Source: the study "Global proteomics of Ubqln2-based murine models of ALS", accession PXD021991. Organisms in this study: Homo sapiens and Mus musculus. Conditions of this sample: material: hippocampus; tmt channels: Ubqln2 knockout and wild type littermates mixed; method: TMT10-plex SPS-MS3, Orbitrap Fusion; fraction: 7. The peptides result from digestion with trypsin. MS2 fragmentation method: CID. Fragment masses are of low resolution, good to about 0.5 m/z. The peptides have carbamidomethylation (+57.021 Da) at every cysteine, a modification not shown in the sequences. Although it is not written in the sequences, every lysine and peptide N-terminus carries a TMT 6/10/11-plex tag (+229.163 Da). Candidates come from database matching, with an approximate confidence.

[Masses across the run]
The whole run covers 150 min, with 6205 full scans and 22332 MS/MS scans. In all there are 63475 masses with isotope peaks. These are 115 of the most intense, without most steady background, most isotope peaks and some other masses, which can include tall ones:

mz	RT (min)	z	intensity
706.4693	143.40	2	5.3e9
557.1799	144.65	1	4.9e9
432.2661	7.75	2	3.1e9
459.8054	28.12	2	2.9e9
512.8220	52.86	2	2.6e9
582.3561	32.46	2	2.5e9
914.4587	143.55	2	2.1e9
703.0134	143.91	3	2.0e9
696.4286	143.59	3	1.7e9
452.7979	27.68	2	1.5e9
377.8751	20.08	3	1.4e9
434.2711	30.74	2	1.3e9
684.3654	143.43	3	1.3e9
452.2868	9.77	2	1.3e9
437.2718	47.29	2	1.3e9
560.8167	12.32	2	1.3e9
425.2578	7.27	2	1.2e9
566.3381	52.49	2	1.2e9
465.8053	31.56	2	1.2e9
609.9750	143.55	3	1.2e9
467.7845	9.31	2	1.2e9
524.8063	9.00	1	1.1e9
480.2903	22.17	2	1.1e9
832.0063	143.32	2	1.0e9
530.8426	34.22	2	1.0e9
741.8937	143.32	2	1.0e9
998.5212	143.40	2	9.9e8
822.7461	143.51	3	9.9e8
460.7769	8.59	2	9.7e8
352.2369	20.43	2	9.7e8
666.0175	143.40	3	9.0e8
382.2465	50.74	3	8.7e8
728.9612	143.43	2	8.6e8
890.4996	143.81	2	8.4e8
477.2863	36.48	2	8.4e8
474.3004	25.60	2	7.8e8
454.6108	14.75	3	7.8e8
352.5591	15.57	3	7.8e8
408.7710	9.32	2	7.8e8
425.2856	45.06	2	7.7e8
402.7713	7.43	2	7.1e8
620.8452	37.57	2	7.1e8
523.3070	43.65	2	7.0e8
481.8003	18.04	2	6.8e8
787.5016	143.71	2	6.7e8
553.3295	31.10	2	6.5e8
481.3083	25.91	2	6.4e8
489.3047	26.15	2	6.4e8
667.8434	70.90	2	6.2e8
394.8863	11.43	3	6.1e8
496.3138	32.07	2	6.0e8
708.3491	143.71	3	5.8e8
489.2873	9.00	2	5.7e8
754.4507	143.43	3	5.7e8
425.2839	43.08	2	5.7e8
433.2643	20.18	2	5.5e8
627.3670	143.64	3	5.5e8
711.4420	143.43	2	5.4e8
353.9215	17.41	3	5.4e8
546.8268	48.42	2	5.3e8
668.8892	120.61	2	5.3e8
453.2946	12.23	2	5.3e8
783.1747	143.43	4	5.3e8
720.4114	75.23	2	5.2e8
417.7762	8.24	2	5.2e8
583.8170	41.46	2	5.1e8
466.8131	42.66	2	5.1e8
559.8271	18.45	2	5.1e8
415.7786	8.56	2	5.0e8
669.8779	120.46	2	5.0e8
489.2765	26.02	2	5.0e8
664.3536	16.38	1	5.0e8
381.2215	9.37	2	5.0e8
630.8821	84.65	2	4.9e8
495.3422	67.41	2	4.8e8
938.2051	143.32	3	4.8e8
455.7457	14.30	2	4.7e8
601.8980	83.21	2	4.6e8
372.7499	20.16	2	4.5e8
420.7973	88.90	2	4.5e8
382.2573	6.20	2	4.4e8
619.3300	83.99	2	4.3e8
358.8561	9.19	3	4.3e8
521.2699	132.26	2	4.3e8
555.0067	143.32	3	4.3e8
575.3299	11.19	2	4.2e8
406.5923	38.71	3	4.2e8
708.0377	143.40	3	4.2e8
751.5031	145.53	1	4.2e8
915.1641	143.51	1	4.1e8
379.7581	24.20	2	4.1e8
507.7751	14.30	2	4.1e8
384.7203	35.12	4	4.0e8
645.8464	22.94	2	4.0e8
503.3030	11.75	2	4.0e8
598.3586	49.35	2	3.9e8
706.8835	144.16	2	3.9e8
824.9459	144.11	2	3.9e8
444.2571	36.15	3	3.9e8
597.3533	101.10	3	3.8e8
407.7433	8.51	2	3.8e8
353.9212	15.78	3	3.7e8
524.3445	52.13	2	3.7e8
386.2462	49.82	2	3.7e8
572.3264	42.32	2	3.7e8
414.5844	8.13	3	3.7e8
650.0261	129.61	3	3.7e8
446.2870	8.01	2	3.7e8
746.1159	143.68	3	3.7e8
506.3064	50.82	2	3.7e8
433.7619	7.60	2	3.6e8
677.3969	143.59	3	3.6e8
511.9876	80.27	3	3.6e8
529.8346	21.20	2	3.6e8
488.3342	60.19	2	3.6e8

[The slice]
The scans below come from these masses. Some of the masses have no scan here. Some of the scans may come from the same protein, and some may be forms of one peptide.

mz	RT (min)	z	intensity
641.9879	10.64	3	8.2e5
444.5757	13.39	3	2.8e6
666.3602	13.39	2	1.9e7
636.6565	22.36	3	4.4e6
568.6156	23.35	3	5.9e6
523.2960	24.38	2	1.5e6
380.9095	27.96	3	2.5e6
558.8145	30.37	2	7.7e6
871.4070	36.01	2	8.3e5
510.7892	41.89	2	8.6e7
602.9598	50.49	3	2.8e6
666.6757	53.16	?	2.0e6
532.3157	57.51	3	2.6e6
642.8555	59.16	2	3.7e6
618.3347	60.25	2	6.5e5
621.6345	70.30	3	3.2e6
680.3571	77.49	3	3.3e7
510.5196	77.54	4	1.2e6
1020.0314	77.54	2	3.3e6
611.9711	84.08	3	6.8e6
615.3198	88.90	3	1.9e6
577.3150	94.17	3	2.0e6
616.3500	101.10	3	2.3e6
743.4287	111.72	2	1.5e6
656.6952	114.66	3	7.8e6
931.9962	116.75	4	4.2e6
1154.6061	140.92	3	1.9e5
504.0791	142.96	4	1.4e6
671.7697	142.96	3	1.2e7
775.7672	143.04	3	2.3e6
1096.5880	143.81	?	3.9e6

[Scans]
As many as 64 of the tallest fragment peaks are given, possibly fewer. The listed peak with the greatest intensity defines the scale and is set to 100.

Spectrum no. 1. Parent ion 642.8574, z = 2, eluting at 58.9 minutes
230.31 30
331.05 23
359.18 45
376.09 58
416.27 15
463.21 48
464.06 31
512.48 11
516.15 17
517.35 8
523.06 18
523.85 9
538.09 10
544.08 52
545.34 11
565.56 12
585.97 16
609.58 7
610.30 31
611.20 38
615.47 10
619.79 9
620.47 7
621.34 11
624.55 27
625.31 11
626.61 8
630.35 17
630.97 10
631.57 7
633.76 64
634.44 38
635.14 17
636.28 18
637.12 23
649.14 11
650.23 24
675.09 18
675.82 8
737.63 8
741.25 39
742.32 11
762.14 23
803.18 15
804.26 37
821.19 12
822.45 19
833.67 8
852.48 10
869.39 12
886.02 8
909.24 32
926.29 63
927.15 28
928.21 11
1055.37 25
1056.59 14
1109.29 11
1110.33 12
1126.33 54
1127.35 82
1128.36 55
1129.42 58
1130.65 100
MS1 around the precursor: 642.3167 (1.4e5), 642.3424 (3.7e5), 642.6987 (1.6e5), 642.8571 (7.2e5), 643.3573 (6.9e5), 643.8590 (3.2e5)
Leading candidate: EGQMSFK - 98%
Assignments: {"376.09": "y1", "523.06": "y2", "610.30": "y3", "741.25": "y4", "869.39": "y5", "926.29": "y6", "359.18": "b1", "544.08": "b3", "675.09": "b4", "762.14": "b5", "909.24": "b6", "331.05": "a1", "516.15": "a3", "633.76": "precursor-H2O^2", "742.32": "y4 13C", "927.15": "y6 13C"}

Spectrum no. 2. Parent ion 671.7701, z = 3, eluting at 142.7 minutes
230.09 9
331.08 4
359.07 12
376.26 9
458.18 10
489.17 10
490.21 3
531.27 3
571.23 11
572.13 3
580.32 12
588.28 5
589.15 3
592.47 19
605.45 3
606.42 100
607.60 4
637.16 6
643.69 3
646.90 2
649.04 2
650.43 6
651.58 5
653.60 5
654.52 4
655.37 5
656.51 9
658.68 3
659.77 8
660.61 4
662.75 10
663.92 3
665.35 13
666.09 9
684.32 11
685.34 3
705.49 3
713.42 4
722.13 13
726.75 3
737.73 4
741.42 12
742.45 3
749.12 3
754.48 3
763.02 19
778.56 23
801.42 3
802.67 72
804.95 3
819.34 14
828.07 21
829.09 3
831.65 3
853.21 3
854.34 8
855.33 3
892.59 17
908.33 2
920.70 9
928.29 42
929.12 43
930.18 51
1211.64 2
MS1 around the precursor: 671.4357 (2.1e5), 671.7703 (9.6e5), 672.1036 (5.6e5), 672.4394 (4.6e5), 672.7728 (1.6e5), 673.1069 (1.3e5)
Leading candidate: EVLLGLKPSEIK - 99%
Assignments: {"376.26": "y1", "489.17": "y2", "580.32": "y6^2", "665.35": "y8^2", "722.13": "y9^2", "778.56": "y10^2", "828.07": "y11^2", "359.07": "b1", "458.18": "b2", "571.23": "b3", "684.32": "b4", "741.42": "b5", "854.34": "b6", "1211.64": "b7", "606.42": "b7^2", "763.02": "b10^2", "656.51": "y8-H2O^2", "331.08": "a1", "490.21": "y2 13C", "572.13": "b3 13C", "685.34": "b4 13C", "742.45": "b5 13C", "855.33": "b6 13C"}

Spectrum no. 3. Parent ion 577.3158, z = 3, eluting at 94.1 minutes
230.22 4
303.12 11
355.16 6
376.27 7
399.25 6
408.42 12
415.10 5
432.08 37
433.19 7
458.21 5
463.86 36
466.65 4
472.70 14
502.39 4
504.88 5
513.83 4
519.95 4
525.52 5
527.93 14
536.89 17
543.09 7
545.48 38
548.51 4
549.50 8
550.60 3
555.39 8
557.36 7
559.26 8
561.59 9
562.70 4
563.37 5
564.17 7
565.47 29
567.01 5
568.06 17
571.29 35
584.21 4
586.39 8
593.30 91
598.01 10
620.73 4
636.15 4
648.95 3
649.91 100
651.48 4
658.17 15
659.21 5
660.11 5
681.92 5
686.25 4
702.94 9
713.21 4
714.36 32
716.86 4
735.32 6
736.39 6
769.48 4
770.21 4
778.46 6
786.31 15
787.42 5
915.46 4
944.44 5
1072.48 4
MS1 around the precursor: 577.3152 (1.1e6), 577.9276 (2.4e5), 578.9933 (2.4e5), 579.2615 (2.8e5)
Leading candidate: DIQQTEQLIEQR - 99%
Assignments: {"303.12": "y2", "432.08": "y3", "545.48": "y4", "658.17": "y5", "786.31": "y6", "915.46": "y7", "586.39": "b3", "408.42": "b5^2", "944.44": "b6", "472.70": "b6^2", "1072.48": "b7", "536.89": "b7^2", "593.30": "b8^2", "649.91": "b9^2", "778.46": "b11^2", "463.86": "b6-H2O^2", "527.93": "b7-H2O^2", "714.36": "b4 or b10^2", "571.29": "precursor-H2O^3", "433.19": "y3 13C", "659.21": "y5 13C", "787.42": "y6 13C"}

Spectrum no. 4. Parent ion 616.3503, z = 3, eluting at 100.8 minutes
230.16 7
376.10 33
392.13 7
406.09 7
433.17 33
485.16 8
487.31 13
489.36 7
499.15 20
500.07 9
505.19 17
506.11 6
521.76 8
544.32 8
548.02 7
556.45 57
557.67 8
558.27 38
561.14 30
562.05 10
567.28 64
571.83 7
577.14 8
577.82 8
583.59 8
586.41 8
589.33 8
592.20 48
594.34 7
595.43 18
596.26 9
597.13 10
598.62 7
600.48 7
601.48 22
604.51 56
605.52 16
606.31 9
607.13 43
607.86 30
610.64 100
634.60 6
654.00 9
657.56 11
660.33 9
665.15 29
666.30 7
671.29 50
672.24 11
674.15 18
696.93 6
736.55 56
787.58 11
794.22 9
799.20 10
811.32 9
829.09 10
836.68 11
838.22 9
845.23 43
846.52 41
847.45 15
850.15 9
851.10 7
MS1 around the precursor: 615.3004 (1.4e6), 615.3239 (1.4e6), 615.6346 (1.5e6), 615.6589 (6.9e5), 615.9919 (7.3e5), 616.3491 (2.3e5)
Leading candidate: RLQALWNACEK - 95%
Assignments: {"376.10": "y1", "505.19": "y2", "665.15": "y3", "850.15": "y5", "811.32": "b5", "406.09": "b5^2", "556.45": "b7^2", "592.20": "b8^2", "736.55": "b10^2", "499.15": "b2 or b6^2", "506.11": "y2 13C", "666.30": "y3 13C"}

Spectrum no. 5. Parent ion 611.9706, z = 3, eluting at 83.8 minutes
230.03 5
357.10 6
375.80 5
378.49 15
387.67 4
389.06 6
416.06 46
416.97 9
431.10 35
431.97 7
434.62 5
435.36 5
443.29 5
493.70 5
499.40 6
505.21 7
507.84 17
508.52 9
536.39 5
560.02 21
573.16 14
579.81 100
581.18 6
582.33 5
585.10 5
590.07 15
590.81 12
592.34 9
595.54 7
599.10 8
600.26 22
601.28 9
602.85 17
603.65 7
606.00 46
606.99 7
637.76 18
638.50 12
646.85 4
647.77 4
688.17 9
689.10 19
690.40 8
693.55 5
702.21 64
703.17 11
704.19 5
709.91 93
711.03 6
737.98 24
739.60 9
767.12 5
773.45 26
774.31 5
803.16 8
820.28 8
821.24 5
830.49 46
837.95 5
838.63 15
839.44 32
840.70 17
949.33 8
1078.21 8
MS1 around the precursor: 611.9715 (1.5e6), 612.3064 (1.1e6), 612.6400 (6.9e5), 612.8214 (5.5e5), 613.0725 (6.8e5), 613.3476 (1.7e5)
Leading candidate: ADALREEMEEAANR - 99%
Assignments: {"431.10": "y4", "560.02": "y5", "689.10": "y6", "820.28": "y7", "949.33": "y8", "1078.21": "y9", "709.91": "y12^2", "767.12": "y13^2", "416.06": "b2", "600.26": "b4", "378.49": "b5^2", "443.29": "b6^2", "507.84": "b7^2", "573.16": "b8^2", "637.76": "b9^2", "702.21": "b10^2", "737.98": "b11^2", "773.45": "b12^2", "830.49": "b13^2", "803.16": "y7-NH3", "606.00": "precursor-H2O^3", "416.97": "b2 13C", "431.97": "y4 13C", "601.28": "b4 13C"}

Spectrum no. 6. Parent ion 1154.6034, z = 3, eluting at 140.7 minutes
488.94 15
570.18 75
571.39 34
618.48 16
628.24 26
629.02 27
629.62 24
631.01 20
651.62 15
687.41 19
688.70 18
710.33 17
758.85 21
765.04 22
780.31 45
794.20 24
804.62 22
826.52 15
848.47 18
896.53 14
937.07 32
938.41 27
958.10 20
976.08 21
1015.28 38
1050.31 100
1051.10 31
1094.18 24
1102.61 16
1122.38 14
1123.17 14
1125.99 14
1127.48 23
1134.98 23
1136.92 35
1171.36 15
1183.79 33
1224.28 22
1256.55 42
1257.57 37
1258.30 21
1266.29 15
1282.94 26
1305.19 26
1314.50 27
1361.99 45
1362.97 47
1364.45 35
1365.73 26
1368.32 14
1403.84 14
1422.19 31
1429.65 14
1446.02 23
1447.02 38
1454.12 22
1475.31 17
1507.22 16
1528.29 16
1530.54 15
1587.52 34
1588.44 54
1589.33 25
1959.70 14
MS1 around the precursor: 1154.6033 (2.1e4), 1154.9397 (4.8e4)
Leading candidate: GPQPNYESPYPGAPTFGSQPGPPQPLPPK selected as M+1 - 85%
Assignments: {"570.18": "y3", "780.31": "y5", "1256.55": "y10", "765.04": "y13^2", "937.07": "y16^2", "1050.31": "y19^2", "1475.31": "y26^2", "1015.28": "b7", "758.85": "b12^2", "794.20": "b13^2", "1446.02": "b26^2", "1102.61": "y8 or b19^2", "1587.52": "b13 or y28^2", "1257.57": "y10 13C"}

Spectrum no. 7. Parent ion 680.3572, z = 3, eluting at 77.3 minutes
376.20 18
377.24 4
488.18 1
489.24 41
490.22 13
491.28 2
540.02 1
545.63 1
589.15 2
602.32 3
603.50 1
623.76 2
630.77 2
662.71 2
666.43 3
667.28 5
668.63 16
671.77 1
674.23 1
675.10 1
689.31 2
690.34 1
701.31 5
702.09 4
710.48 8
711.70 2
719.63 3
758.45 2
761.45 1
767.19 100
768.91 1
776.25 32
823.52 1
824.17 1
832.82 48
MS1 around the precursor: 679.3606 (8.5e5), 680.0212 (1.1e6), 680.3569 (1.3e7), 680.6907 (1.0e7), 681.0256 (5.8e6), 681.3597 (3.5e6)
Leading candidate: SDVENADESSSSILK - 99%
Assignments: {"376.20": "y1", "489.24": "y2", "602.32": "y3", "832.82": "b14^2", "710.48": "b12-H2O^2", "776.25": "b13^2 or y5", "377.24": "y1 13C", "490.22": "y2 13C", "603.50": "y3 13C"}

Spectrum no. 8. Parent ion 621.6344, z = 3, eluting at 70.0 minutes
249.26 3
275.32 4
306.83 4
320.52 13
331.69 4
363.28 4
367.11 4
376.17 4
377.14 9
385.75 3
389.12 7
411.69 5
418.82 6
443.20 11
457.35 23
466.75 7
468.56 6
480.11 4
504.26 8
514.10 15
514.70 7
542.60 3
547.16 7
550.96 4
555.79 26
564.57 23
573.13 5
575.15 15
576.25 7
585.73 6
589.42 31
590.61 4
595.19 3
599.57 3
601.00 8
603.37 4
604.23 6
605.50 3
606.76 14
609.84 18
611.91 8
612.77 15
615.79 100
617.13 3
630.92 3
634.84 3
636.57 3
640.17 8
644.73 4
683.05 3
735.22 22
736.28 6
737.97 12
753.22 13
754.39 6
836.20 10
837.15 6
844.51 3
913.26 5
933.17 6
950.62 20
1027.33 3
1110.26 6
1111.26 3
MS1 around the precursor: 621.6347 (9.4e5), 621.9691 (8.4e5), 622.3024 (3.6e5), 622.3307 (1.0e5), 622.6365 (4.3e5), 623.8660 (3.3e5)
Leading candidate: HLCLCNTCADTLR - 99%
Assignments: {"389.12": "y3", "504.26": "y4", "575.15": "y5", "735.22": "y6", "836.20": "y7", "418.82": "y7^2", "1110.26": "y9", "612.77": "y10^2", "367.11": "b1", "480.11": "b2", "640.17": "b3", "320.52": "b3^2", "753.22": "b4", "377.14": "b4^2", "913.26": "b5", "457.35": "b5^2", "1027.33": "b6", "514.10": "b6^2", "564.57": "b7^2", "644.73": "b8^2", "737.97": "b10^2", "555.79": "y9^2 or b7-H2O^2", "615.79": "precursor-H2O^3", "576.25": "y5 13C", "736.28": "y6 13C", "754.39": "b4 13C", "837.15": "y7 13C", "1111.26": "y9 13C"}

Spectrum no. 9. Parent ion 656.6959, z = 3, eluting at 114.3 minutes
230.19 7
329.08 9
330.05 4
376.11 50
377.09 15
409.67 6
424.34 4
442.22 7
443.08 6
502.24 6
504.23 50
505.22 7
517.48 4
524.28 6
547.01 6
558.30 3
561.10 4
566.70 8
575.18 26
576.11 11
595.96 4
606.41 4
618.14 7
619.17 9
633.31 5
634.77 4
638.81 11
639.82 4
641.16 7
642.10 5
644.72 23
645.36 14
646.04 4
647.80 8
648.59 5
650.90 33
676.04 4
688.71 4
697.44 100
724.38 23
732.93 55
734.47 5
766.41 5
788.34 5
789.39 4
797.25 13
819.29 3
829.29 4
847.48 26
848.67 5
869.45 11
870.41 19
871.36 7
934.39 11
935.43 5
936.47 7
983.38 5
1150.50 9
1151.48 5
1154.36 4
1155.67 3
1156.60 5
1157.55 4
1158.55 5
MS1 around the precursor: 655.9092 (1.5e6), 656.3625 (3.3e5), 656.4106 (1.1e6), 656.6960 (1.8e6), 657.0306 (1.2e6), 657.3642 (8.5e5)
Leading candidate: YLIDISSENEAQK - 99%
Assignments: {"376.11": "y1", "504.23": "y2", "575.18": "y3", "409.67": "y5^2", "561.10": "y8^2", "619.17": "b3", "847.48": "b5", "934.39": "b6", "1150.50": "b8", "697.44": "b10^2", "732.93": "b11^2", "797.25": "b12^2", "566.70": "b8-H2O^2", "650.90": "precursor-H2O^3", "377.09": "y1 13C", "505.22": "y2 13C", "576.11": "y3 13C", "848.67": "b5 13C", "935.43": "b6 13C", "1151.48": "b8 13C"}

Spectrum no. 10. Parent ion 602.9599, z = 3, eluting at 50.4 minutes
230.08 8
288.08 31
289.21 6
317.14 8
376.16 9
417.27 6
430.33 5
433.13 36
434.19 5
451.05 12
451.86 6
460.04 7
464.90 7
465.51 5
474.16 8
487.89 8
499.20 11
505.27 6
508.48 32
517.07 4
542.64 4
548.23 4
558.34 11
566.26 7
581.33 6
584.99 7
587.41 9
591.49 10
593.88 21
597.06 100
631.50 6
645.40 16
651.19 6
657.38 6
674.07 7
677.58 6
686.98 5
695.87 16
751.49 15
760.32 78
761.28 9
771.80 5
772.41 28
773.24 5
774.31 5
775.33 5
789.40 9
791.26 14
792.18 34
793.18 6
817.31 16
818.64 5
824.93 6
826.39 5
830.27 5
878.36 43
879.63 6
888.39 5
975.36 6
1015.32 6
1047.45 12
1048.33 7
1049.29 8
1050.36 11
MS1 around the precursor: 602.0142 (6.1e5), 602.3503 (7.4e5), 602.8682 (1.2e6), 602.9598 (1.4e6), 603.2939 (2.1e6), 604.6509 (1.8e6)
Leading candidate: TEGQFHSNMEELR - 99%
Assignments: {"288.08": "y2", "417.27": "y3", "791.26": "y6", "878.36": "y7", "1015.32": "y8", "645.40": "b4", "792.18": "b5", "695.87": "b10^2", "760.32": "b11^2", "817.31": "b12^2", "775.33": "b5-NH3", "751.49": "b11-H2O^2", "499.20": "b3-H2O or y8-H2O^2", "508.48": "y8^2 or b7^2", "597.06": "precursor-H2O^3", "793.18": "b5 13C"}

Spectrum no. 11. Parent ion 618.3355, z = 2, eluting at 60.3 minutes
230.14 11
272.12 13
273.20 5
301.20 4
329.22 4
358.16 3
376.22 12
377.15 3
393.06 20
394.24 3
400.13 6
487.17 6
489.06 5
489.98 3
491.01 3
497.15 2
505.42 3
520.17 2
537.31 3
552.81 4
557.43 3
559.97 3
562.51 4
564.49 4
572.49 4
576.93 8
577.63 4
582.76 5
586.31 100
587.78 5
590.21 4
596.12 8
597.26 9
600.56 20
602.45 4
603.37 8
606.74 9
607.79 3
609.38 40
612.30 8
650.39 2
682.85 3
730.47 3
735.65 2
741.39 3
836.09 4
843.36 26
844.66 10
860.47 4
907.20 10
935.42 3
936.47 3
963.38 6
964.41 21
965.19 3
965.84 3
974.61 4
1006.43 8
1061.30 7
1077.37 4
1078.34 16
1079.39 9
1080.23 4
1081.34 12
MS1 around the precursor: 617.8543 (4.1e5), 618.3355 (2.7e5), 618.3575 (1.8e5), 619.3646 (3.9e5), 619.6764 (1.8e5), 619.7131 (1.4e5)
Leading candidate: VASLQDMSR - 98%
Assignments: {"393.06": "y3", "907.20": "y8", "329.22": "b1", "400.13": "b2", "487.17": "b3", "843.36": "b6", "301.20": "a1", "609.38": "precursor-H2O^2", "394.24": "y3 13C"}

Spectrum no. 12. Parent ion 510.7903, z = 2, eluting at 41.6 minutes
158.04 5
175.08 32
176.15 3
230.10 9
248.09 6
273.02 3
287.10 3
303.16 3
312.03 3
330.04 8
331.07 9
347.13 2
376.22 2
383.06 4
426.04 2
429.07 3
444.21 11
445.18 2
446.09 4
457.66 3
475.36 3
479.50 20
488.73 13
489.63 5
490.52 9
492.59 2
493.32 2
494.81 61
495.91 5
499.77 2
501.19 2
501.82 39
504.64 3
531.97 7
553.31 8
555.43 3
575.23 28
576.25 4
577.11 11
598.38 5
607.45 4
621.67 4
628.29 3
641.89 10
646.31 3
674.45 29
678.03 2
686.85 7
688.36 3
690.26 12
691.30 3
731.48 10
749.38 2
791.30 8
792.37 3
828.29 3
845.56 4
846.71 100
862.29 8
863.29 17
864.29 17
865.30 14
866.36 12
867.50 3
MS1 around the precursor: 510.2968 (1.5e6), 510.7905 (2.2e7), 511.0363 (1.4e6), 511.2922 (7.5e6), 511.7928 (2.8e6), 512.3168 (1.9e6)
Leading candidate: TLMVGDR - 99%
Assignments: {"175.08": "y1", "347.13": "y3", "446.09": "y4", "577.11": "y5", "690.26": "y6", "331.07": "b1", "444.21": "b2", "575.23": "b3", "674.45": "b4", "731.48": "b5", "158.04": "y1-NH3", "273.02": "y2-NH3", "330.04": "y3-NH3", "828.29": "b6-H2O", "303.16": "a1", "501.82": "precursor-H2O^2", "445.18": "b2 13C", "576.25": "b3 13C", "691.30": "y6 13C"}

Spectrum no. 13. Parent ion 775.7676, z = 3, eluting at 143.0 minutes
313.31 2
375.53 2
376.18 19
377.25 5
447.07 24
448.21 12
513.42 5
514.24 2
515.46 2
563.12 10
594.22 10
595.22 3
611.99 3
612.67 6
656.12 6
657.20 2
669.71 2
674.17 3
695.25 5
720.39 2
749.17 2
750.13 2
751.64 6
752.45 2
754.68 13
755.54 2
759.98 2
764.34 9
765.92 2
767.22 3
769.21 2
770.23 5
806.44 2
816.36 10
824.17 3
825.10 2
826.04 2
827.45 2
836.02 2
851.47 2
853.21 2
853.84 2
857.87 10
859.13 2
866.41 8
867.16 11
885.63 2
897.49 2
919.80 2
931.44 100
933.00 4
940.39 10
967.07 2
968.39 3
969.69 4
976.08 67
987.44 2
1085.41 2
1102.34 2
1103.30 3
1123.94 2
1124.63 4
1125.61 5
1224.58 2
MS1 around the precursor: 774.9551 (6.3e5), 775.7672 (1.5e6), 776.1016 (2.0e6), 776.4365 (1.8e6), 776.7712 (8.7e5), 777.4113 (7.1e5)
Leading candidate: QQAVLQAGVVDYETFAK - 99%
Assignments: {"376.18": "y1", "447.07": "y2", "594.22": "y3", "695.25": "y4", "824.17": "y5", "1102.34": "y7", "656.12": "b4", "769.21": "b5", "968.39": "b7", "513.42": "b8^2", "1124.63": "b9", "563.12": "b9^2", "816.36": "b13^2", "866.41": "b14^2", "1085.41": "y7-NH3", "857.87": "b14-H2O^2 or b14-NH3^2", "931.44": "b15-H2O^2 or b15-NH3^2", "940.39": "a7 or b15^2", "377.25": "y1 13C", "595.22": "y3 13C", "657.20": "b4 13C", "825.10": "y5 13C"}

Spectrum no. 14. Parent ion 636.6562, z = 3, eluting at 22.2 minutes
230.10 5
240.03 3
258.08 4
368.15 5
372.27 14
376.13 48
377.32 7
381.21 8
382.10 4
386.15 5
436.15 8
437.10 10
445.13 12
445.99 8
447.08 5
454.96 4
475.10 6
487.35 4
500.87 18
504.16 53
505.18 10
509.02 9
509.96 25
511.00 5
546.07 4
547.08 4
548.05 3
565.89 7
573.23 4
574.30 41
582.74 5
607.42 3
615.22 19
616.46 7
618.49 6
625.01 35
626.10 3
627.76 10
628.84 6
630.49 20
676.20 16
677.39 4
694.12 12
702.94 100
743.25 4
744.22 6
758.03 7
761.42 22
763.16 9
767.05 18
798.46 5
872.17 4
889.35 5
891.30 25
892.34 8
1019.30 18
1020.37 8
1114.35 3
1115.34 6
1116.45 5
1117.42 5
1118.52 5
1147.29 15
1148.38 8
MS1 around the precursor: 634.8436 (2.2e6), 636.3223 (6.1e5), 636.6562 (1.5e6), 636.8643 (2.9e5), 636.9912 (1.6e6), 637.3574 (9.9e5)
Leading candidate: MGEESQQQQEQK - 99%
Assignments: {"376.13": "y1", "504.16": "y2", "761.42": "y4", "381.21": "y4^2", "889.35": "y5", "445.13": "y5^2", "509.02": "y6^2", "573.23": "y7^2", "547.08": "b3", "676.20": "b4", "763.16": "b5", "891.30": "b6", "1019.30": "b7", "509.96": "b7^2", "1147.29": "b8", "574.30": "b8^2", "702.94": "b10^2", "767.05": "b11^2", "615.22": "y3-H2O", "743.25": "y4-H2O", "437.10": "b6-H2O^2", "630.49": "precursor-H2O^3", "377.32": "y1 13C", "505.18": "y2 13C", "677.39": "b4 13C", "892.34": "b6 13C", "1020.37": "b7 13C", "1148.38": "b8 13C"}

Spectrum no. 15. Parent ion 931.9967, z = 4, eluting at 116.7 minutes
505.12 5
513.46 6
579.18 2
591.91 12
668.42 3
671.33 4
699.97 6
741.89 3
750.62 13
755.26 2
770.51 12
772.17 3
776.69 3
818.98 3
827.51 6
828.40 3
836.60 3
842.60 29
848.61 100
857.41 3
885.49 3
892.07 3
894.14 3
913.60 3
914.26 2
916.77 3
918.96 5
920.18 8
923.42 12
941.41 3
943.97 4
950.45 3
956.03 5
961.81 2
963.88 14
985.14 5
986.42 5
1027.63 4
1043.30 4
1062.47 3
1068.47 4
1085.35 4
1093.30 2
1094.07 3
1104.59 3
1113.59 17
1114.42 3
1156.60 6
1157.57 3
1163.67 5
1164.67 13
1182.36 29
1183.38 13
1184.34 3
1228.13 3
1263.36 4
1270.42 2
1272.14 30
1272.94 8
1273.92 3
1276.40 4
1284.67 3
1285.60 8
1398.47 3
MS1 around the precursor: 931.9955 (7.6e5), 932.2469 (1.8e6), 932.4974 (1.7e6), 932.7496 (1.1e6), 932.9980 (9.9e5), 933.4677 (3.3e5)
Leading candidate: AVDGVTLTGINQTGDQSGQNKPGSVSSYEK - 99%
Assignments: {"505.12": "y2", "755.26": "y4", "842.60": "y5", "941.41": "y6", "1182.36": "y9", "591.91": "y9^2", "1113.59": "y17^2", "1228.13": "y19^2", "1285.60": "y20^2", "671.33": "b5", "772.17": "b6", "885.49": "b7", "986.42": "b8", "1156.60": "b10", "750.62": "b13^2", "1272.14": "b21^2", "848.61": "b21^3", "923.42": "y6-H2O", "770.51": "y10^2 or y18-H2O^3", "1157.57": "b10 13C", "1183.38": "y9 13C"}

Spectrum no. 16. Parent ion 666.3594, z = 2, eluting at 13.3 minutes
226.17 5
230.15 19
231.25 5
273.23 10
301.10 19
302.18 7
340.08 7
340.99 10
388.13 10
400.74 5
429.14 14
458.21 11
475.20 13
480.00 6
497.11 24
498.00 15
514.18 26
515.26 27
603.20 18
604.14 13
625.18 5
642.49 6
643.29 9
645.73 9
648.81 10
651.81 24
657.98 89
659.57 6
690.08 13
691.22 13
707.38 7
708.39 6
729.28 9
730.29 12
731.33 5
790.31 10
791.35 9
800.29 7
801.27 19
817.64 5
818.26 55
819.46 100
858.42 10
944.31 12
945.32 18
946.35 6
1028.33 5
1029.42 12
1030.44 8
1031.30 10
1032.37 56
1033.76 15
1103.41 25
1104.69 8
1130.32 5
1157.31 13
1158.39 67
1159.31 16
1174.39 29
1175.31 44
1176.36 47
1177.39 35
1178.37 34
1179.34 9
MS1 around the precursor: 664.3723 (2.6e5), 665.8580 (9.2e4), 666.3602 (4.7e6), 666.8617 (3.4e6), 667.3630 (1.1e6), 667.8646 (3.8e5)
Leading candidate: ASSQSQPLER - 99%
Assignments: {"514.18": "y4", "729.28": "y6", "429.14": "y7^2", "944.31": "y8", "1031.30": "y9", "301.10": "b1", "388.13": "b2", "475.20": "b3", "603.20": "b4", "818.26": "b6", "1028.33": "b8", "497.11": "y4-NH3", "625.18": "y5-NH3", "800.29": "b6-H2O", "801.27": "b6-NH3", "273.23": "a1", "790.31": "a6"}

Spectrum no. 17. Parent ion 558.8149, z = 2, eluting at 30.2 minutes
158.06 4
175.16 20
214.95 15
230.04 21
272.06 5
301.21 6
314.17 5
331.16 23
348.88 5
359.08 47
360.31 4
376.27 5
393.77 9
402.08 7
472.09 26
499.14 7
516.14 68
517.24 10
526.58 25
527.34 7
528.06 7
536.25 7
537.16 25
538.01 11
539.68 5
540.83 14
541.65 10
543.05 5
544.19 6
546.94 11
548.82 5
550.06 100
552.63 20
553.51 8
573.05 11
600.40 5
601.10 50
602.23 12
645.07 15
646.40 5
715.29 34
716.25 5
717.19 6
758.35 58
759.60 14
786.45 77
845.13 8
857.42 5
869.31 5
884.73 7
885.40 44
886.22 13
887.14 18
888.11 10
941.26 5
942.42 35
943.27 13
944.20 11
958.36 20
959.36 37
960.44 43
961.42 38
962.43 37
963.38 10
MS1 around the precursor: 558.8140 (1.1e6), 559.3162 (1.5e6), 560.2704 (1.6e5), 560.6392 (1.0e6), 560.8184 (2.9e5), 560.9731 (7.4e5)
Leading candidate: ELENAVGR - 99%
Assignments: {"175.16": "y1", "402.08": "y4", "516.14": "y5", "645.07": "y6", "758.35": "y7", "359.08": "b1", "472.09": "b2", "601.10": "b3", "715.29": "b4", "786.45": "b5", "885.40": "b6", "942.42": "b7", "158.06": "y1-NH3", "214.95": "y2-NH3", "499.14": "y5-NH3", "857.42": "a6", "331.16": "y3 or a1", "550.06": "precursor-H2O^2", "517.24": "y5 13C", "602.23": "b3 13C", "716.25": "b4 13C", "886.22": "b6 13C", "943.27": "b7 13C"}

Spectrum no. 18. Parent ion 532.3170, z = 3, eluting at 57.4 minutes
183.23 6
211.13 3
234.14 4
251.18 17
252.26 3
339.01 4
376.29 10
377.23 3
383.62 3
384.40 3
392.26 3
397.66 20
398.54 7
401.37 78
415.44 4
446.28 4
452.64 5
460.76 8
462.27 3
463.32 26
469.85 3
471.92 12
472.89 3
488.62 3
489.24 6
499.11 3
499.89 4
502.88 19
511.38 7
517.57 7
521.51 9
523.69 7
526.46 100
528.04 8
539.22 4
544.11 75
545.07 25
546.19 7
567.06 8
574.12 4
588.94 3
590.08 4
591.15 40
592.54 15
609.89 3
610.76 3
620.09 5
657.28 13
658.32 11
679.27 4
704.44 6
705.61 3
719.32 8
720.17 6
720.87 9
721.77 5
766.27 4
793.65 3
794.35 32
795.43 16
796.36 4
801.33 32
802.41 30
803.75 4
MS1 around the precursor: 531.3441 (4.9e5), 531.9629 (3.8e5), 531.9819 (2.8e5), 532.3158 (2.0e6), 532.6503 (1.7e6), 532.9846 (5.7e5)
Leading candidate: AQDLHPLQSK - 99%
Assignments: {"376.29": "y1", "463.32": "y2", "591.15": "y3", "704.44": "y4", "801.33": "y5", "401.37": "y5^2", "469.85": "y6^2", "544.11": "b3", "657.28": "b4", "794.35": "b5", "397.66": "b5^2", "502.88": "b7^2", "377.23": "y1 13C", "545.07": "b3 13C", "705.61": "y4 13C", "795.43": "b5 13C"}

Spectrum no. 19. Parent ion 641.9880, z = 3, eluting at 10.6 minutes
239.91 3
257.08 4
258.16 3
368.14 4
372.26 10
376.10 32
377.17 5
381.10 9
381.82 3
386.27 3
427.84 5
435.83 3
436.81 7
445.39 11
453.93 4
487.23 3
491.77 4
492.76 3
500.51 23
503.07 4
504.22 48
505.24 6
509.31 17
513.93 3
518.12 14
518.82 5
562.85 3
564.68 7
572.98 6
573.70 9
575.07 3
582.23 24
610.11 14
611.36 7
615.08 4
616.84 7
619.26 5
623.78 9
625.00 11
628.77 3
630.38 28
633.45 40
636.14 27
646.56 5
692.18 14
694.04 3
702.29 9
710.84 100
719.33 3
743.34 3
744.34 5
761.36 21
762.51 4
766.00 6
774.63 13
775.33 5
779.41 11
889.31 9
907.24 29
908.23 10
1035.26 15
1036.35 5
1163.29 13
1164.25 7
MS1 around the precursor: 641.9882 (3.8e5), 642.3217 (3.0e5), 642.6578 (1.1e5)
Compared with scan 14, the neutral mass is about 16.00 Da heavier. The peaks in common include that scan's y1, y2, y4, y4^2 and y5. Shifted by that mass, divided by the ion's charge: scan 14's b4 to 692.18, b5 to 779.41, b6 to 907.24, b7 to 1035.26, b7^2 to 518.12.
Leading candidate: M(+15.99)GEESQQQQEQK - 99%
Assignments: {"376.10": "y1", "504.22": "y2", "633.45": "y3", "761.36": "y4", "381.10": "y4^2", "889.31": "y5", "616.84": "y8^2", "692.18": "b4", "779.41": "b5", "907.24": "b6", "1035.26": "b7", "518.12": "b7^2", "1163.29": "b8", "582.23": "b8^2", "710.84": "b10^2", "487.23": "y2-NH3", "743.34": "y4-H2O", "744.34": "y4-NH3", "445.39": "y5^2 or b6-H2O^2", "509.31": "y6^2 or b7-H2O^2", "774.63": "b11^2 or y11^2", "636.14": "precursor-H2O^3", "505.24": "y2 13C", "762.51": "y4 13C", "908.23": "b6 13C", "1036.35": "b7 13C", "1164.25": "b8 13C"}

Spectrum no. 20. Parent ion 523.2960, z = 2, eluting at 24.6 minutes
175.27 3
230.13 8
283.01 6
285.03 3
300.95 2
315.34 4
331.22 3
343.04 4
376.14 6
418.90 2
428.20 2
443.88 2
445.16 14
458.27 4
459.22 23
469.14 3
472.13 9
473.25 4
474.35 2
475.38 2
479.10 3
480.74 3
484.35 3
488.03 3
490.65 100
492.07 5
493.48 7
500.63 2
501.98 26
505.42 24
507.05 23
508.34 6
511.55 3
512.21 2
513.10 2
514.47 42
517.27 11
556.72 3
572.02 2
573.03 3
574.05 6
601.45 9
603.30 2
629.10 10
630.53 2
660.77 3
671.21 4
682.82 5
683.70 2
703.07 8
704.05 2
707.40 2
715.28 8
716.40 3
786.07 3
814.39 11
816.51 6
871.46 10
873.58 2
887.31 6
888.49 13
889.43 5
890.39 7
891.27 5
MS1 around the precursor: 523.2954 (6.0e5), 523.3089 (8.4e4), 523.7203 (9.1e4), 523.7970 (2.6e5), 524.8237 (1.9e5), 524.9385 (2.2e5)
Leading candidate: IEENVGR - 95%
Assignments: {"331.22": "y3", "445.16": "y4", "472.13": "b2", "601.45": "b3", "715.28": "b4", "814.39": "b5", "871.46": "b6", "428.20": "y4-NH3", "514.47": "precursor-H2O^2", "716.40": "b4 13C"}

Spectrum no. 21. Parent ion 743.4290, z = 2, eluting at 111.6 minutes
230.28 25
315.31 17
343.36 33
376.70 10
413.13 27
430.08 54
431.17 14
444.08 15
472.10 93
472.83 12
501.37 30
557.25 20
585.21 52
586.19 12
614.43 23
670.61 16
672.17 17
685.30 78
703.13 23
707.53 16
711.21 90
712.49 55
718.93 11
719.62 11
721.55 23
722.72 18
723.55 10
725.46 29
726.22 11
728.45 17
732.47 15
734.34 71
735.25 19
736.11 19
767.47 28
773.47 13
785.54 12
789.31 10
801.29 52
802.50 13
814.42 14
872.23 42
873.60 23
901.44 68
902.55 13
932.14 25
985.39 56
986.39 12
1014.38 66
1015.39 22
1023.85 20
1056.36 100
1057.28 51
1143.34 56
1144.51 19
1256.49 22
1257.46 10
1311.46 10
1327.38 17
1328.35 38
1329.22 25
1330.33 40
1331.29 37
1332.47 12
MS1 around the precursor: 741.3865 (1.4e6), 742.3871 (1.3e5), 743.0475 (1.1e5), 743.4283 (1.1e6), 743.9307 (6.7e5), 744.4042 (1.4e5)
Leading candidate: LEISEALAPGTR - 99%
Assignments: {"430.08": "y4", "614.43": "y6", "685.30": "y7", "814.42": "y8", "901.44": "y9", "1014.38": "y10", "1143.34": "y11", "472.10": "b2", "585.21": "b3", "672.17": "b4", "801.29": "b5", "872.23": "b6", "985.39": "b7", "1056.36": "b8", "1311.46": "b11", "413.13": "y4-NH3", "444.08": "a2", "557.25": "a3", "343.36": "y7^2 or b1", "734.34": "precursor-H2O^2", "431.17": "y4 13C", "586.19": "b3 13C", "902.55": "y9 13C", "986.39": "b7 13C", "1015.39": "y10 13C", "1057.28": "b8 13C", "1144.51": "y11 13C"}

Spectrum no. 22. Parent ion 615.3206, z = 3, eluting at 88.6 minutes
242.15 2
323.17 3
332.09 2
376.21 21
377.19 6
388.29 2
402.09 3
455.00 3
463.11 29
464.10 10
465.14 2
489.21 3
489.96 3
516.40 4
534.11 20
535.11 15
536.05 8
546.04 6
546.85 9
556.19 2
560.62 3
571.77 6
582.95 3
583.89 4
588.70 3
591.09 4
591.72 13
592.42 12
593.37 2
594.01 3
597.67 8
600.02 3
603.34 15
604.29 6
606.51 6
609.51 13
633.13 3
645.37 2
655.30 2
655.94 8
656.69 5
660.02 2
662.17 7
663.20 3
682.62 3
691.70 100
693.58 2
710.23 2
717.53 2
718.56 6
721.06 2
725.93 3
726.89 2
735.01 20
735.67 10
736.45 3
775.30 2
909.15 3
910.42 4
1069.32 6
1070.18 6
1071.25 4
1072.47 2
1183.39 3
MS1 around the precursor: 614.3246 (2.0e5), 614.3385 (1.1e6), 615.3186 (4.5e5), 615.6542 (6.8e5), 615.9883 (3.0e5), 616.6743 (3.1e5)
Leading candidate: EYNCLCLQASK - 99%
Assignments: {"376.21": "y1", "463.11": "y2", "534.11": "y3", "662.17": "y4", "775.30": "y5", "909.15": "b5", "1069.32": "b6", "591.72": "b7^2", "655.94": "b8^2", "691.70": "b9^2", "735.01": "b10^2", "609.51": "precursor-H2O^3", "377.19": "y1 13C", "464.10": "y2 13C", "663.20": "y4 13C"}

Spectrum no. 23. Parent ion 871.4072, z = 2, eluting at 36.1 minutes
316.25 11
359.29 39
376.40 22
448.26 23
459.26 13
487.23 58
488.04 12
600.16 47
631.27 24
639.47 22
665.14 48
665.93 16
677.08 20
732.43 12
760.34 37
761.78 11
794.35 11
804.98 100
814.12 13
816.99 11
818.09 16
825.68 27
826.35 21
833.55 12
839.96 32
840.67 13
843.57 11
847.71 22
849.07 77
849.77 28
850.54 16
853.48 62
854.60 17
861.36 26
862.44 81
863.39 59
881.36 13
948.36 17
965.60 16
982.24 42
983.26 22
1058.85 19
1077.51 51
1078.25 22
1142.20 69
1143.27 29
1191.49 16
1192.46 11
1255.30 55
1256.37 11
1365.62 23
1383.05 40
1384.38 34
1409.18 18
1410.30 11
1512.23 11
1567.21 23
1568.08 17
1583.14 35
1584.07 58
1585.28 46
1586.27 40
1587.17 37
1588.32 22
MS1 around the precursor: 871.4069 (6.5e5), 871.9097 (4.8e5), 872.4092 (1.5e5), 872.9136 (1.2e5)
Leading candidate: EQLCTSENSMTGR - 99%
Assignments: {"665.14": "y6", "794.35": "y7", "881.36": "y8", "982.24": "y9", "1142.20": "y10", "1255.30": "y11", "359.29": "b1", "487.23": "b2", "600.16": "b3", "760.34": "b4", "861.36": "b5", "948.36": "b6", "1077.51": "b7", "1191.49": "b8", "459.26": "a2", "862.44": "precursor-H2O^2", "488.04": "b2 13C", "983.26": "y9 13C", "1143.27": "y10 13C", "1192.46": "b8 13C", "1256.37": "y11 13C"}

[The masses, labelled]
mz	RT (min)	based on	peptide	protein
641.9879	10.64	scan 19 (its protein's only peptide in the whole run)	M(+15.99)GEESQQQQEQK	Rims2 (rests on one peptide)
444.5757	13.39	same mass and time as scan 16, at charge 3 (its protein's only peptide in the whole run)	ASSQSQPLER	Osbpl2 (rests on one peptide)
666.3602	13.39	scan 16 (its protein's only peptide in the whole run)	ASSQSQPLER	Osbpl2 (rests on one peptide)
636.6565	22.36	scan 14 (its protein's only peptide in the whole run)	MGEESQQQQEQK	Rims2 (rests on one peptide)
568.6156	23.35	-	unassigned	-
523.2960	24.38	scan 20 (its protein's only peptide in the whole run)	IEENVGR	CADPS (or a close relative) (rests on one peptide)
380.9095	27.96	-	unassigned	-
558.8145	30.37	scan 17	ELENAVGR	Syne1
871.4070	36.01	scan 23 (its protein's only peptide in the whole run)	EQLCTSENSMTGR	Arnt2 (rests on one peptide)
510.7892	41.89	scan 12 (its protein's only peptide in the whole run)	TLMVGDR	SH3 domain-binding protein 1 (A0A2R8W6I7) (or a close relative) (rests on one peptide)
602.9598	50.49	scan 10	TEGQFHSNMEELR	Syne1
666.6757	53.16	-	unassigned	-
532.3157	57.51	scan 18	AQDLHPLQSK	Syne1
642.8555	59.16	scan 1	EGQMSFK	Arhgef12
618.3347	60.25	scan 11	VASLQDMSR	Syne1
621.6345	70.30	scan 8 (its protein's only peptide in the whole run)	HLCLCNTCADTLR	Rnf157 (rests on one peptide)
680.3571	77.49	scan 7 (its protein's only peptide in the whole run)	SDVENADESSSSILK	Slc4a4 (rests on one peptide)
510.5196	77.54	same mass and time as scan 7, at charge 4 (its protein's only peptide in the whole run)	SDVENADESSSSILK	Slc4a4 (rests on one peptide)
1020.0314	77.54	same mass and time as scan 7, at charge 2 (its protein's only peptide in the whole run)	SDVENADESSSSILK	Slc4a4 (rests on one peptide)
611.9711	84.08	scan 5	ADALREEMEEAANR	Arhgap44
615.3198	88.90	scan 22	EYNCLCLQASK	Syne1
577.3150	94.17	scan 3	DIQQTEQLIEQR	Syne1
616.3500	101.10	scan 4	RLQALWNACEK	Arhgap44
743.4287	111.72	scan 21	LEISEALAPGTR	Pcdhgc3
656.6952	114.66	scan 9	YLIDISSENEAQK	Syne1
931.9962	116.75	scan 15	AVDGVTLTGINQTGDQSGQNKPGSVSSYEK	a variant or close relative of Pacsin2
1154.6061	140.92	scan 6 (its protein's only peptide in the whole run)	GPQPNYESPYPGAPTFGSQPGPPQPLPPK selected as M+1	Sec24c (rests on one peptide)
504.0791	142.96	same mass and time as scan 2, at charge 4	EVLLGLKPSEIK	Arhgef12
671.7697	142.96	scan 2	EVLLGLKPSEIK	Arhgef12
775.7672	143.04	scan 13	QQAVLQAGVVDYETFAK	Syne1
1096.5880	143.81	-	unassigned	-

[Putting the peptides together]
- Scans 1 and 2: 2 peptides of Rho guanine nucleotide exchange factor 12 (Arhgef12, Q8R4H2). These scans cover residues 776-787 and 1310-1316 of its 1543 residues.
- Scans 3, 9, 10, 11, 13, 17, 18 and 22: 8 peptides of Nesprin-1 (Syne1, Q6ZWR6). These scans cover residues 1190-1202, 1834-1843, 3044-3054, 4108-4119, 5039-5051, 7346-7362, 7719-7726 and 8611-8619 of its 8799 residues.
- Scans 4 and 5: 2 peptides of Rho GTPase-activating protein 44 (Arhgap44, Q5SSM3). These scans cover residues 176-189 and 359-369 of its 814 residues.